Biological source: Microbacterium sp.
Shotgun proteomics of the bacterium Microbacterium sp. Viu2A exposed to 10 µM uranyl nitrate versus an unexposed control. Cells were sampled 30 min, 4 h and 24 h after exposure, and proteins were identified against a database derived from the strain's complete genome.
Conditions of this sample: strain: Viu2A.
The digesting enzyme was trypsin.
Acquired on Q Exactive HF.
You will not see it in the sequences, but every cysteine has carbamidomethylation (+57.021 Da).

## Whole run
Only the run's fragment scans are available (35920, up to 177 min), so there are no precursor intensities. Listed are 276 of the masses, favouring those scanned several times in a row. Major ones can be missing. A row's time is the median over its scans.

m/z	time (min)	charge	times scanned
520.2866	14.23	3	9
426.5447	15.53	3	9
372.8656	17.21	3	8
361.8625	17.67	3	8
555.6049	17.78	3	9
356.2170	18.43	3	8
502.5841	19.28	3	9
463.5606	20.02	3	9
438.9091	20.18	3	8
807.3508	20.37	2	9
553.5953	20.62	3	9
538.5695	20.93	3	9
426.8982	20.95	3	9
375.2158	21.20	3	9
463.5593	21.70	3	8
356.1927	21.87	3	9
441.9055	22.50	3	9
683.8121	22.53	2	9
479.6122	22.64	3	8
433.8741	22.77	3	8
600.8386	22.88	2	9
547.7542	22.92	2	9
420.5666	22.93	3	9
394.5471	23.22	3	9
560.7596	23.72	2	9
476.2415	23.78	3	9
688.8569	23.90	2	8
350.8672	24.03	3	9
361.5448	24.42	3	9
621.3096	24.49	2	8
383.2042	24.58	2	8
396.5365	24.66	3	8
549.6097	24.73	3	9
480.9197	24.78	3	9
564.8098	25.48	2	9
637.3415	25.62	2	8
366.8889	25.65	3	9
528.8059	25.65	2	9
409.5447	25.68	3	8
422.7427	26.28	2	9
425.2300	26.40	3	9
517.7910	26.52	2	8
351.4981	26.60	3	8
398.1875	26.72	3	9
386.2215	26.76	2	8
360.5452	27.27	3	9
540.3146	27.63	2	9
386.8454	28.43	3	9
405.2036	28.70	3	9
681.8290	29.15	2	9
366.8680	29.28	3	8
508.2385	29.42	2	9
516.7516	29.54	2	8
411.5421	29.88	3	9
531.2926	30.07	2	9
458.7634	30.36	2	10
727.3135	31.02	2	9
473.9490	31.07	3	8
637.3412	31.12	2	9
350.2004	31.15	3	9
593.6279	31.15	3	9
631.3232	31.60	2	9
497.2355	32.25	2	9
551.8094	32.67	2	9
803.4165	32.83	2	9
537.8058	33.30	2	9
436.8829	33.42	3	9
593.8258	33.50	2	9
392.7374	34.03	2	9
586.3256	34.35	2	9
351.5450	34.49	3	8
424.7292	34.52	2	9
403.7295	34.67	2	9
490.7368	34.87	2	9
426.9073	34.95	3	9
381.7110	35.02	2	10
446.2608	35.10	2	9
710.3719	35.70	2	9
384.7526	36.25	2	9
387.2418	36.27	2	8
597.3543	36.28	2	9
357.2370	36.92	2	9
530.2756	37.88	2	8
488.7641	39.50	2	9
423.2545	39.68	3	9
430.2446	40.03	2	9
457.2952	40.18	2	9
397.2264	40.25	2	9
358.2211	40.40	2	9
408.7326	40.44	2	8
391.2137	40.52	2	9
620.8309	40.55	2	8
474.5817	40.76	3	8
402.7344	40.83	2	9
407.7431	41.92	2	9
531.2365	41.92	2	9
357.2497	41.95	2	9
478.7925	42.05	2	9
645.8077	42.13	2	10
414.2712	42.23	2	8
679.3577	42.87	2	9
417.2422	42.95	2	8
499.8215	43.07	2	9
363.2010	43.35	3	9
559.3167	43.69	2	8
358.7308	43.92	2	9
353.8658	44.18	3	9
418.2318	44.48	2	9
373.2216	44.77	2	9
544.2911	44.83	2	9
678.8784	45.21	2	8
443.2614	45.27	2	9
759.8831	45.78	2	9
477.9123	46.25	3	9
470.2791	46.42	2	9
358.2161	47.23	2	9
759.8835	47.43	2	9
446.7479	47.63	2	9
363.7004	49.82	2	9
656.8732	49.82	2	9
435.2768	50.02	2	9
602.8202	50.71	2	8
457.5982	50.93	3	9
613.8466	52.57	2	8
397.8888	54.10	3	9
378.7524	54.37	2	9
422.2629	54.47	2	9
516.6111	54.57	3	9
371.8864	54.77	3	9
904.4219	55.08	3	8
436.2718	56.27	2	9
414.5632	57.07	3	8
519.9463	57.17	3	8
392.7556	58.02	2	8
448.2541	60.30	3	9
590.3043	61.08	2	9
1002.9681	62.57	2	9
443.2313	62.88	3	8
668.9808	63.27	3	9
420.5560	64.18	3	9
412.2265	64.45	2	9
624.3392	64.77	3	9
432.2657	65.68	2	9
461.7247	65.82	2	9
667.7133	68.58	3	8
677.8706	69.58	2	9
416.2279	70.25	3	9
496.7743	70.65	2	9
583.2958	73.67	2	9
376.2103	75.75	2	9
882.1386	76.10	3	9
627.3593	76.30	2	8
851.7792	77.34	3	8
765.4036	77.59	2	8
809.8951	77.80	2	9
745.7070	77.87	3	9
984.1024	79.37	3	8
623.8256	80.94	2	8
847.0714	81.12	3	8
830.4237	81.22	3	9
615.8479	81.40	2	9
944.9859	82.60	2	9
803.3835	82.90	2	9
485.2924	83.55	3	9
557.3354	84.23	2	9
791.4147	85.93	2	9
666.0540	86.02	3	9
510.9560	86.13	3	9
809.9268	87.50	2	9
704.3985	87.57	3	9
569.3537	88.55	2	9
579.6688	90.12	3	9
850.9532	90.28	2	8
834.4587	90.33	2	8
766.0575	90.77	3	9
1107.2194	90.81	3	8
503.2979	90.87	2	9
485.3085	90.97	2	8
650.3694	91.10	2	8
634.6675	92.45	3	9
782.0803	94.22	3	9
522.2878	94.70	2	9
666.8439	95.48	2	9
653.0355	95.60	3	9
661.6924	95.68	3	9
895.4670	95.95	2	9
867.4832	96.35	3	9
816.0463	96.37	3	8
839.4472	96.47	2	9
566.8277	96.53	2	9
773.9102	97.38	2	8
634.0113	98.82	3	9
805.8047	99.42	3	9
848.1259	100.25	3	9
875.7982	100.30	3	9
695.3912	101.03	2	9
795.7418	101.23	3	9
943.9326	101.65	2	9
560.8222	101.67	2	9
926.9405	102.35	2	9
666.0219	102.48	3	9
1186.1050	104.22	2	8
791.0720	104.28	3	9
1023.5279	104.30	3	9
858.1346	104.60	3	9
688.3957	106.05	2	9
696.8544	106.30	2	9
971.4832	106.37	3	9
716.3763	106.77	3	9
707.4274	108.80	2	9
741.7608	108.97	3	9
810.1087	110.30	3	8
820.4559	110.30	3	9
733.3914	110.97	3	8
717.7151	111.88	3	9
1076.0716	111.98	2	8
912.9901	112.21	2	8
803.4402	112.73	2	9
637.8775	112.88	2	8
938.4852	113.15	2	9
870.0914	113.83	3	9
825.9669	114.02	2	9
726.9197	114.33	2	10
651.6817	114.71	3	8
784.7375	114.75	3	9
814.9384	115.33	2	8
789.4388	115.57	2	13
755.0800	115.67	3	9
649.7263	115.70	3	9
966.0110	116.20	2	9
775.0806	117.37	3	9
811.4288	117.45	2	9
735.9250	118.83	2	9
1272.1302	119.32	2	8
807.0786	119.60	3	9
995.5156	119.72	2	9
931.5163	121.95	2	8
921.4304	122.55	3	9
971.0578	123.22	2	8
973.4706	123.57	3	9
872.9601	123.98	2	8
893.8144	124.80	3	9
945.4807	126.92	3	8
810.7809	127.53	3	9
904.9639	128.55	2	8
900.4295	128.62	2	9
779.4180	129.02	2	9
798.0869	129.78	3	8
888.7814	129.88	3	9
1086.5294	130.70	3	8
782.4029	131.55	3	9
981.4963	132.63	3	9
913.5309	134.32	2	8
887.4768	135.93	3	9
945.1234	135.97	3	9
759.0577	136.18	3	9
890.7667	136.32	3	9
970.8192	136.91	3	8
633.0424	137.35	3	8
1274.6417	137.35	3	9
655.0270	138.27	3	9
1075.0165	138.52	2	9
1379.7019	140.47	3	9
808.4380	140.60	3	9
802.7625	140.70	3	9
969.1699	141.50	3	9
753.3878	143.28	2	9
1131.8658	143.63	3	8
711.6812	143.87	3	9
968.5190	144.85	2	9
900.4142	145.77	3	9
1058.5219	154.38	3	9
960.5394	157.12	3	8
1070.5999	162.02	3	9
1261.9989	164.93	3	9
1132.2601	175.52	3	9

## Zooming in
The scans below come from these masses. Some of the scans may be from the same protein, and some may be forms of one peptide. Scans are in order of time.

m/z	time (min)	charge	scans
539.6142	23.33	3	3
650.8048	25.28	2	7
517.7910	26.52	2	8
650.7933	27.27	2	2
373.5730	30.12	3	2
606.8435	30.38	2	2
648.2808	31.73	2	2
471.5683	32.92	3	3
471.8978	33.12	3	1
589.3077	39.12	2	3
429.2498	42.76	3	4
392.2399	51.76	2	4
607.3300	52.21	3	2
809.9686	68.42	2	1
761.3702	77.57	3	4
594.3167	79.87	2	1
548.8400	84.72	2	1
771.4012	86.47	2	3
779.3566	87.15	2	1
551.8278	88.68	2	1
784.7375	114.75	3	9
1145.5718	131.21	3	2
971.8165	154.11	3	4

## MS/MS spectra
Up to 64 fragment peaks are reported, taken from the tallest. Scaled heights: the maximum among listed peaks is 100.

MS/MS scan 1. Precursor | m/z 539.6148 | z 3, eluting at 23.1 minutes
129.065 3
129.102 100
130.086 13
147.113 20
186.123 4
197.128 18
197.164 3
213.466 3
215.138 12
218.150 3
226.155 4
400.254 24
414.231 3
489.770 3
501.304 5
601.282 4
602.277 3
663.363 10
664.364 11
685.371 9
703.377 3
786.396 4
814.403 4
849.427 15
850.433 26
Annotation: -
First choice: unidentified

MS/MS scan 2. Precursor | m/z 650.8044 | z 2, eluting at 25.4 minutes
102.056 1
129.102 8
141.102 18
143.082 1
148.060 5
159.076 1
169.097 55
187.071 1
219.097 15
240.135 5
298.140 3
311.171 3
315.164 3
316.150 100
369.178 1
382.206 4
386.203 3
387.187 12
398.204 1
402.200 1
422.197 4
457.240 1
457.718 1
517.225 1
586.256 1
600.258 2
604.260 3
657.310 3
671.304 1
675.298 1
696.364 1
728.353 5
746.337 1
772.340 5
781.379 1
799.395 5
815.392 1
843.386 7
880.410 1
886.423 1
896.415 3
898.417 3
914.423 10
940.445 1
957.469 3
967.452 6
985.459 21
Annotation: {"y1 +E": 148.060, "y2 +A": 219.097, "y3 +P": 316.150, "y4 +A": 387.187, "b2 +DA": 187.071, "b3 +K": 315.164, "b4 +S": 402.200, "b5 +D": 517.225, "b6 +S": 604.260, "b8 +PA": 772.340, "b9 +A": 843.386, "b9^2+": 422.197, "b10 +A": 914.423, "b10^2+": 457.718, "b11 +A": 985.459, "y4-H2O": 369.178, "b3-NH3": 298.140, "b10-H2O": 896.415, "b11-H2O": 967.452, "a2": 159.076, "a9": 815.392, "a10": 886.423, "a11": 957.469, "internal-PA-CO": 141.102, "internal-AA": 143.082, "internal-PA": 169.097, "internal-PAA": 240.135, "internal-PAAA": 311.171, "internal-PAAAA": 382.206, "imm E": 102.056}
First choice: DAKSDSPAAAAPAE
Certainty: firm
Could also be: none

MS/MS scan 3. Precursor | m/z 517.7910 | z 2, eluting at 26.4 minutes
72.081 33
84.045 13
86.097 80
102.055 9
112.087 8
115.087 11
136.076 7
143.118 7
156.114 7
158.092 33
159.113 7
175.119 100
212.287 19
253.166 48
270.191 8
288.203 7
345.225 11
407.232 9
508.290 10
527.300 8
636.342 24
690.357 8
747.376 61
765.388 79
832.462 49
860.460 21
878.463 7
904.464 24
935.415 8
Annotation: {"y1 +R": 175.119, "y2 +I": 288.203, "y3 +G": 345.225, "y4 +Y": 508.290, "y5 +Q": 636.342, "y6 +E": 765.388, "b2 +LR": 270.191, "b4 +EQ": 527.300, "b5 +Y": 690.357, "b6 +G": 747.376, "b7 +I": 860.460, "y1-NH3": 158.092, "y7-NH3": 904.464, "b2-NH3": 253.166, "a7": 832.462, "imm E-H2O": 84.045, "imm L/I": 86.097, "imm E": 102.055, "imm R-NH3": 112.087, "imm Y": 136.076}
First choice: LREQYGIR
Certainty: firm
Could also be: none

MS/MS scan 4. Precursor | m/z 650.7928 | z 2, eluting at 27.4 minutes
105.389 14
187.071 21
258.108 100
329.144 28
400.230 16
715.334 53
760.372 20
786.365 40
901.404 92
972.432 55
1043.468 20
Annotation: {"y4": 400.230, "y7 +AED": 715.334, "y8 +A": 786.365, "y9 +D": 901.404, "y10 +A": 972.432, "y11 +A": 1043.468, "b2 +AD": 187.071, "b3 +A": 258.108, "b4 +A": 329.144}
First choice: ADAAADAAEDAGPR
Certainty: firm
Could also be: none

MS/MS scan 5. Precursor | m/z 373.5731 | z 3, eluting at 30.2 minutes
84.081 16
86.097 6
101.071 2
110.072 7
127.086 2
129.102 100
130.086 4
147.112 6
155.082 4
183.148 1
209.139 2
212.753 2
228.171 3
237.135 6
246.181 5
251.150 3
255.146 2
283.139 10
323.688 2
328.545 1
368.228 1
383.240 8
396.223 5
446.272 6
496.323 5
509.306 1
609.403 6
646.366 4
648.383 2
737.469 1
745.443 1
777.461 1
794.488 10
Annotation: {"y1 +K": 147.112, "y2 +V": 246.181, "y3 +H": 383.240, "y4 +I": 496.323, "y5 +L": 609.403, "y6 +Q": 737.469, "y7 +G": 794.488, "y8^2+ +P": 446.272, "b2 +VK": 228.171, "y1-H2O": 129.102, "y1-NH3": 130.086, "y7-NH3": 777.461, "internal-PGQ": 283.139, "internal-PGQL": 396.223, "internal-PGQLI": 509.306, "internal-PGQLIH": 646.366, "imm K-NH3": 84.081, "imm L/I": 86.097, "imm Q": 101.071, "imm H": 110.072}
First choice: VKPGQLIHVK
Certainty: firm
Could also be: none

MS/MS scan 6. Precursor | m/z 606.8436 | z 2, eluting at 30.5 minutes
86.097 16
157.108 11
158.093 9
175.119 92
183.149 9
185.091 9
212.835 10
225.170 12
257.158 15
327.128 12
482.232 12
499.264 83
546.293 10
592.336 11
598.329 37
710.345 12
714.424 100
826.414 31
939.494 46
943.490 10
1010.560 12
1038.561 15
Annotation: {"y1 +R": 175.119, "y7": 714.424, "y9 +ND": 943.490, "b4": 499.264, "b8": 826.414, "b9 +L": 939.494, "b10 +V": 1038.561, "y1-H2O": 157.108, "y1-NH3": 158.093, "y2-NH3": 257.158, "b4-NH3": 482.232, "precursor-NH3^2+": 598.329, "imm L/I": 86.097}
First choice: RINDQAGALVR
Certainty: firm
Could also be: none

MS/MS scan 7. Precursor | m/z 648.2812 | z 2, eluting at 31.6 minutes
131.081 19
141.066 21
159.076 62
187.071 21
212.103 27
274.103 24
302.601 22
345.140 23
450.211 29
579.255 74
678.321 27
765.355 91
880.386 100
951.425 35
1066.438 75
Annotation: {"y4": 450.211, "y5 +E": 579.255, "y6 +V": 678.321, "y7 +S": 765.355, "y8 +D": 880.386, "y9 +A": 951.425, "y10 +D": 1066.438, "b2 +AS": 159.076, "b4 +AD": 345.140, "b2-H2O": 141.066, "b3-H2O": 212.103, "a2": 131.081, "internal-AD": 187.071, "internal-SAD": 274.103}
First choice: ASADADSVEGSMR
Certainty: firm
Could also be: none

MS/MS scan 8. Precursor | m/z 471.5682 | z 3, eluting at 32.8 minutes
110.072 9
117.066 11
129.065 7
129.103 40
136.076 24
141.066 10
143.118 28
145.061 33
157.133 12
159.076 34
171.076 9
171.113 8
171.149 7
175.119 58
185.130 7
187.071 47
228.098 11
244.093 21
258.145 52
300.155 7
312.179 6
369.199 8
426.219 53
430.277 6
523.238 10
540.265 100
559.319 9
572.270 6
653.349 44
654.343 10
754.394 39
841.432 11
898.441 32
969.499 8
Annotation: {"y1 +R": 175.119, "y2 +H": 312.179, "y3 +G": 369.199, "y4 +G": 426.219, "y5 +N": 540.265, "y6 +L": 653.349, "y7 +T": 754.394, "y8 +S": 841.432, "y9 +G": 898.441, "y10 +A": 969.499, "b2 +SG": 145.061, "b3 +L": 258.145, "b7": 572.270, "y5-NH3": 523.238, "a2": 117.066, "internal-AG": 129.065, "internal-GL-CO": 143.118, "internal-LA-CO": 157.133, "internal-AD-CO": 159.076, "internal-GL": 171.113, "internal-LA": 185.130, "internal-AD": 187.071, "internal-DAG": 244.093, "internal-LAD": 300.155, "imm H": 110.072}
First choice: SGLADAGSTLNGGHR
Certainty: firm
Could also be: none

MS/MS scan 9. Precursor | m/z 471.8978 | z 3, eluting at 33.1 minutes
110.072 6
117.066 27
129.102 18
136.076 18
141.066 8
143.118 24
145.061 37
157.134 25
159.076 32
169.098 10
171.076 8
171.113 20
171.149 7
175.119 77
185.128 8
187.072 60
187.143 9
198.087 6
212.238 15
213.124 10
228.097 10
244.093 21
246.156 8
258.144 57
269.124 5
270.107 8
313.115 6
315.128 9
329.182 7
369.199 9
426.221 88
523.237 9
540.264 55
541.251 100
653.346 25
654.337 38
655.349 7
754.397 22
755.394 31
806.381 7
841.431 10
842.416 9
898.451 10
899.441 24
Annotation: {"y1 +R": 175.119, "y3 +GH": 369.199, "y4 +G": 426.221, "y5 +N": 540.264, "y6 +L": 653.346, "y7 +T": 754.397, "y8 +S": 841.431, "y9 +G": 898.451, "b2 +SG": 145.061, "b3 +L": 258.144, "b4 +A": 329.182, "y5-NH3": 523.237, "a2": 117.066, "internal-GL-CO": 143.118, "internal-LA-CO": 157.134, "internal-AD-CO": 159.076, "internal-GL": 171.113, "internal-LA": 185.128, "internal-AD": 187.072, "internal-DAG": 244.093, "internal-ADAG": 315.128, "imm H": 110.072, "y7 isotope": 755.394}
First choice: SGLADAGSTLNGGHR at M+1
Certainty: tentative
Could also be: SGLADAGSTLN[+0.9840]GGHR (speculative)

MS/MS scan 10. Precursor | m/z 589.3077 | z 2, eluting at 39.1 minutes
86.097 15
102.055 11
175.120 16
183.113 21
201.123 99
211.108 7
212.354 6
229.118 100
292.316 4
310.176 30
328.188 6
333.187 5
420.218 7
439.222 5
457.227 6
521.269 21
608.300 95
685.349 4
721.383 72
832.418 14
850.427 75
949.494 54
Annotation: {"y1 +R": 175.120, "y3 +SA": 333.187, "y4 +S": 420.218, "y5 +T": 521.269, "y6 +S": 608.300, "y7 +L": 721.383, "y8 +E": 850.427, "y9 +V": 949.494, "b2 +EV": 229.118, "b3 +V": 328.188, "b4 +E": 457.227, "y8-H2O": 832.418, "b2-H2O": 211.108, "b3-H2O": 310.176, "b4-H2O": 439.222, "a1": 102.055, "a2": 201.123, "imm L/I": 86.097}
First choice: EVVELSTSSAR
Certainty: firm
Could also be: none

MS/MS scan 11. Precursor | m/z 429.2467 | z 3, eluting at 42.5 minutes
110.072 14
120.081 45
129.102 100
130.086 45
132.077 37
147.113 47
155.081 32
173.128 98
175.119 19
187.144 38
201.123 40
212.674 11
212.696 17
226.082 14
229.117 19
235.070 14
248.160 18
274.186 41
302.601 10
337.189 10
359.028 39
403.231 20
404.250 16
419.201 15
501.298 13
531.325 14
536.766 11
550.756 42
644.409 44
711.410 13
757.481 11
Annotation: {"y1 +R": 175.119, "y2 +V": 274.186, "y3 +E": 403.231, "y4 +K": 531.325, "y5 +L": 644.409, "b2-NH3": 226.082}
First choice: NQANTILKEVR
Certainty: firm
Could also be: none

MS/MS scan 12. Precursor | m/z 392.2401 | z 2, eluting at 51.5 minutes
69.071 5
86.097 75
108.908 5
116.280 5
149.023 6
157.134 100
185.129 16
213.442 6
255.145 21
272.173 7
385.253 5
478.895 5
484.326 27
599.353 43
Annotation: {"y2 +PR": 272.173, "y3 +L": 385.253, "y4 +V": 484.326, "y5 +D": 599.353, "b2 +AI": 185.129, "y2-NH3": 255.145, "a2": 157.134, "imm L/I": 86.097}
First choice: AIDVLPR
Certainty: firm
Could also be: none

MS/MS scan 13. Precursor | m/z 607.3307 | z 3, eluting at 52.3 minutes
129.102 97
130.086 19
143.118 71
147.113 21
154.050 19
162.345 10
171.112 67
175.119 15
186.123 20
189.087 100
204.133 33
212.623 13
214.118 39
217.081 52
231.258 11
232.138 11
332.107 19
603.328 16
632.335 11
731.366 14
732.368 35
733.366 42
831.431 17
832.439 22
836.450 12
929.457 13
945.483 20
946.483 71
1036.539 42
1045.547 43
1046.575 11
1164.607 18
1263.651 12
Annotation: -
First choice: no peptide assigned

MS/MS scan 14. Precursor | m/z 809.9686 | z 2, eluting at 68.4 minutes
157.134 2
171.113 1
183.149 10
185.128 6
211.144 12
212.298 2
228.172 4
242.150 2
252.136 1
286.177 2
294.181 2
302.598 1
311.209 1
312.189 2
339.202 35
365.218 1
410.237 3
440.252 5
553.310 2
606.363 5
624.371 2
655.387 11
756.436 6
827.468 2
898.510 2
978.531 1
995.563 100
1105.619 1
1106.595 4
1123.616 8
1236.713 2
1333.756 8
Annotation: {"y6": 655.387, "y7 +T": 756.436, "y8 +A": 827.468, "y9 +A": 898.510, "y10 +P": 995.563, "y11 +Q": 1123.616, "y12 +L": 1236.713, "y13 +P": 1333.756, "b2 +AL": 185.128, "b3 +T": 286.177, "b6 +PLQ": 624.371, "y10-NH3": 978.531, "y11-H2O": 1105.619, "y11-NH3": 1106.595, "y11-H2O^2+": 553.310, "b4-H2O": 365.218, "b6-H2O": 606.363, "a2": 157.134, "internal-PL-CO": 183.149, "internal-PL": 211.144, "internal-LQ": 242.150, "internal-LTP-H2O": 294.181, "internal-LTP": 312.189, "internal-PLQ": 339.202, "internal-LQPA": 410.237, "internal-TPLQ": 440.252}
First choice: ALTPLQPAATPAAQIR
Certainty: firm
Could also be: none

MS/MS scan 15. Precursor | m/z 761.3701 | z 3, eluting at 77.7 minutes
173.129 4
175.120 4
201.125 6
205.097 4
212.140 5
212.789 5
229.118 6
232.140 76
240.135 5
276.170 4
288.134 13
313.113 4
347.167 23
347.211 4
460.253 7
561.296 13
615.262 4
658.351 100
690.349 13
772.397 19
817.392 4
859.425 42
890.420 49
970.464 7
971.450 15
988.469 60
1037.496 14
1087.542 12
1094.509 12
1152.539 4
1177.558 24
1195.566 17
Annotation: {"y1 +R": 175.120, "y2 +G": 232.140, "y3 +D": 347.167, "y4 +I": 460.253, "y5 +T": 561.296, "y6 +P": 658.351, "y7 +N": 772.397, "y8 +S": 859.425, "y9 +E": 988.469, "y10 +V": 1087.542, "b2 +KF": 276.170, "b3 +A": 347.211, "b6 +EDV": 690.349, "b8 +AE": 890.420, "b9 +F": 1037.496, "b10 +G": 1094.509, "b11 +T": 1195.566, "y9-H2O": 970.464, "y9-NH3": 971.450, "b11-H2O": 1177.558, "internal-TV-CO": 173.129, "internal-TV": 201.125, "internal-FG": 205.097, "internal-VE": 229.118}
First choice: KFAEDVAEFGTVESNPTIDGR
Certainty: firm
Could also be: none

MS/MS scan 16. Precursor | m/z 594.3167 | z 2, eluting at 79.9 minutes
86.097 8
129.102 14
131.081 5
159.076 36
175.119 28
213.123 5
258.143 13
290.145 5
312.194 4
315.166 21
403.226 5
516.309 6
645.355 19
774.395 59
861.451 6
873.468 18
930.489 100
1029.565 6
Annotation: {"y1 +R": 175.119, "y2 +D": 290.145, "y3 +L": 403.226, "y4 +L": 516.309, "y5 +E": 645.355, "y6 +E": 774.395, "y7 +V": 873.468, "y8 +G": 930.489, "y9 +V": 1029.565, "b2 +TG": 159.076, "b3 +V": 258.143, "b4 +G": 315.166, "a2": 131.081, "imm L/I": 86.097}
First choice: TGVGVEELLDR
Certainty: firm
Could also be: none

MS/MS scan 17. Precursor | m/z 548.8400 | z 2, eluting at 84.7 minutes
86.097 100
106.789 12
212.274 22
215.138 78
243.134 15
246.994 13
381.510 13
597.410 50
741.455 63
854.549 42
Annotation: {"y5": 597.410, "y7 +GS": 741.455, "y8 +L": 854.549, "b2 +EL": 243.134, "a2": 215.138, "imm L/I": 86.097}
First choice: ELLGSPVLLR
Certainty: good
Could also be: none

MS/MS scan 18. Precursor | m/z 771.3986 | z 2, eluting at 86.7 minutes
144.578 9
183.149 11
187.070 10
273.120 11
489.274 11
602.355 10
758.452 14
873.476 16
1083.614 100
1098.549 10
Annotation: {"y5": 489.274, "y6 +I": 602.355, "y8 +GV": 758.452, "y9 +D": 873.476, "y11 +PI": 1083.614, "b2 +DA": 187.070, "internal-SGQ": 273.120}
First choice: DASGQPIDGVIGSIGR
Certainty: good
Could also be: none

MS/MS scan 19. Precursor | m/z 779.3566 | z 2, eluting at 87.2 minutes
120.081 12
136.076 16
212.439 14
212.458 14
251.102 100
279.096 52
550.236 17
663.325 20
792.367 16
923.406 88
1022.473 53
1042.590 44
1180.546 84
Annotation: {"y4": 550.236, "y5 +L": 663.325, "y6 +E": 792.367, "y7 +M": 923.406, "y8 +V": 1022.473, "y10 +GT": 1180.546, "b2 +DY": 279.096, "a2": 251.102, "imm Y": 136.076}
First choice: DYVGTVMELCQSR
Certainty: firm
Could also be: none

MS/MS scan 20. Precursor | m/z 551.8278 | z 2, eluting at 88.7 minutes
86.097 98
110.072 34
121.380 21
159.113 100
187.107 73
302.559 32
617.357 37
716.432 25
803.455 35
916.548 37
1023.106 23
Annotation: {"y5": 617.357, "y6 +V": 716.432, "y7 +S": 803.455, "y8 +L": 916.548, "b2 +SV": 187.107, "a2": 159.113, "imm L/I": 86.097}
First choice: SVLSVIELSR
Certainty: good
Could also be: none

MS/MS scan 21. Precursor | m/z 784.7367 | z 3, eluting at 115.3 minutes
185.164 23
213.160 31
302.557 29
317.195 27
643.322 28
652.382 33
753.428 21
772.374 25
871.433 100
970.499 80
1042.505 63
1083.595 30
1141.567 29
Annotation: {"y3 +AAR": 317.195, "y5 +YY": 643.322, "y6 +E": 772.374, "y7 +V": 871.433, "y8 +V": 970.499, "y9 +L": 1083.595, "b6": 652.382, "b7 +T": 753.428, "b9 +CE": 1042.505, "b10 +V": 1141.567, "internal-LV-CO": 185.164, "internal-LV": 213.160}
First choice: RAEVPVTCEVQLVVEYYAAR
Certainty: firm
Could also be: none

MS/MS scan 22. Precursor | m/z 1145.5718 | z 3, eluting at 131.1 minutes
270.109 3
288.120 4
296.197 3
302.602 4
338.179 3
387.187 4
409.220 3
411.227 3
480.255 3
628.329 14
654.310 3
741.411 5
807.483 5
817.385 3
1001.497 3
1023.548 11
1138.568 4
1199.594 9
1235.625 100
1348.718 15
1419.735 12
Annotation: {"y2 +YR": 338.179, "y3 +A": 409.220, "y4 +A": 480.255, "y7 +TLL": 807.483, "y9 +TD": 1023.548, "y10 +D": 1138.568, "y11 +P": 1235.625, "y12 +L": 1348.718, "y13 +A": 1419.735, "b3 +DTA": 288.120, "b4 +V": 387.187, "b6 +QL": 628.329, "b7 +I": 741.411, "b12": 1199.594, "b3-H2O": 270.109, "internal-PVV": 296.197, "internal-PVVDDQ": 654.310}
First choice: DTAVQLIDQSGAPVVDDQYALPDTDTLLAAYR
Certainty: good
Could also be: none

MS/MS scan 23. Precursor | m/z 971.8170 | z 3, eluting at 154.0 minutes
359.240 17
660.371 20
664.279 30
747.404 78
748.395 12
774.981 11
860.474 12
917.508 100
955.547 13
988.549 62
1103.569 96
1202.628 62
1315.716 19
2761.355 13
Annotation: -
First choice: no confident match

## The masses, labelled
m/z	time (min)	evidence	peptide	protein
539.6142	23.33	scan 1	no label	-
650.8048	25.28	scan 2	DAKSDSPAAAAPAE	infC
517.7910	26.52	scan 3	LREQYGIR	rpsD
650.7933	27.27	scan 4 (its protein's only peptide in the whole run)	ADAAADAAEDAGPR	Epoxide hydrolase (A0AAD3X2Z8) (rests on one peptide)
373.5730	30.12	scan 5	VKPGQLIHVK	rpsD
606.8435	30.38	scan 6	RINDQAGALVR	2-oxoisovalerate dehydrogenase subunit alpha (A0A4Y4B6F8)
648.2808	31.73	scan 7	ASADADSVEGSMR	gmk
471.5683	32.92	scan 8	SGLADAGSTLNGGHR	2-oxoisovalerate dehydrogenase subunit alpha (A0A4Y4B6F8)
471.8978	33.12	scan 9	SGLADAGSTLNGGHR at M+1 (uncertain)	2-oxoisovalerate dehydrogenase subunit alpha (A0A4Y4B6F8), if the peptide is right
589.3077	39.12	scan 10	EVVELSTSSAR	gmk
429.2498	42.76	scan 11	NQANTILKEVR	infC
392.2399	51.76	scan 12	AIDVLPR	Class I SAM-dependent methyltransferase (A0AAJ5SHE0)
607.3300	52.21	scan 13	no label	-
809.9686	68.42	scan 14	ALTPLQPAATPAAQIR	lepA
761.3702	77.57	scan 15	KFAEDVAEFGTVESNPTIDGR	infC
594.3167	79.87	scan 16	TGVGVEELLDR	lepA
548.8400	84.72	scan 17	ELLGSPVLLR	DNA topoisomerase (ATP-hydrolyzing) (A0AAD3ZZX7)
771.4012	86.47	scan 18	DASGQPIDGVIGSIGR	DNA topoisomerase (ATP-hydrolyzing) (A0AAD3ZZX7)
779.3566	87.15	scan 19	DYVGTVMELCQSR	lepA
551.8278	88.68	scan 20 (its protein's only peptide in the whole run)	SVLSVIELSR	cadA (rests on one peptide)
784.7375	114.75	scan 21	RAEVPVTCEVQLVVEYYAAR	rpsD
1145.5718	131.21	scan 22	DTAVQLIDQSGAPVVDDQYALPDTDTLLAAYR	2-oxoisovalerate dehydrogenase subunit alpha (A0A4Y4B6F8)
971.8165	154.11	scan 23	no label	-

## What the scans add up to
- Scans 2, 11 and 15: 3 peptides of Translation initiation factor IF-3 (infC, A0AAD3X251, Microbacterium maritypicum). These scans cover residues 78-88, 138-158 and 194-207 of its 207 residues.
- Scans 3, 5 and 21: 3 peptides of 30S ribosomal protein S4 (rpsD, A0ACD4BAF8, Microbacterium maritypicum). These scans cover residues 60-67, 136-145 and 190-209 of its 209 residues.
- Scans 6, 8 and 22: 3 peptides of 2-oxoisovalerate dehydrogenase subunit alpha (MLI01_12640, A0A4Y4B6F8, Microbacterium maritypicum). These scans cover residues 10-41, 48-58 and 358-372 of its 372 residues. Scan 9 may belong here too.
- Scans 7 and 10: 2 peptides of Guanylate kinase (gmk, A0ACD4BBA9, Microbacterium maritypicum). These scans cover residues 48-60 and 293-303 of its 303 residues.
- Scans 14, 16 and 19: 3 peptides of Elongation factor 4 (lepA, A0AAJ5VDQ4, Microbacterium maritypicum). These scans cover residues 5-20, 179-189 and 427-439 of its 617 residues.
- Scans 17 and 18: 2 peptides of DNA topoisomerase (ATP-hydrolyzing) (F6W70_08890, A0AAD3ZZX7, Microbacterium maritypicum). These scans cover residues 461-470 and 795-810 of its 813 residues.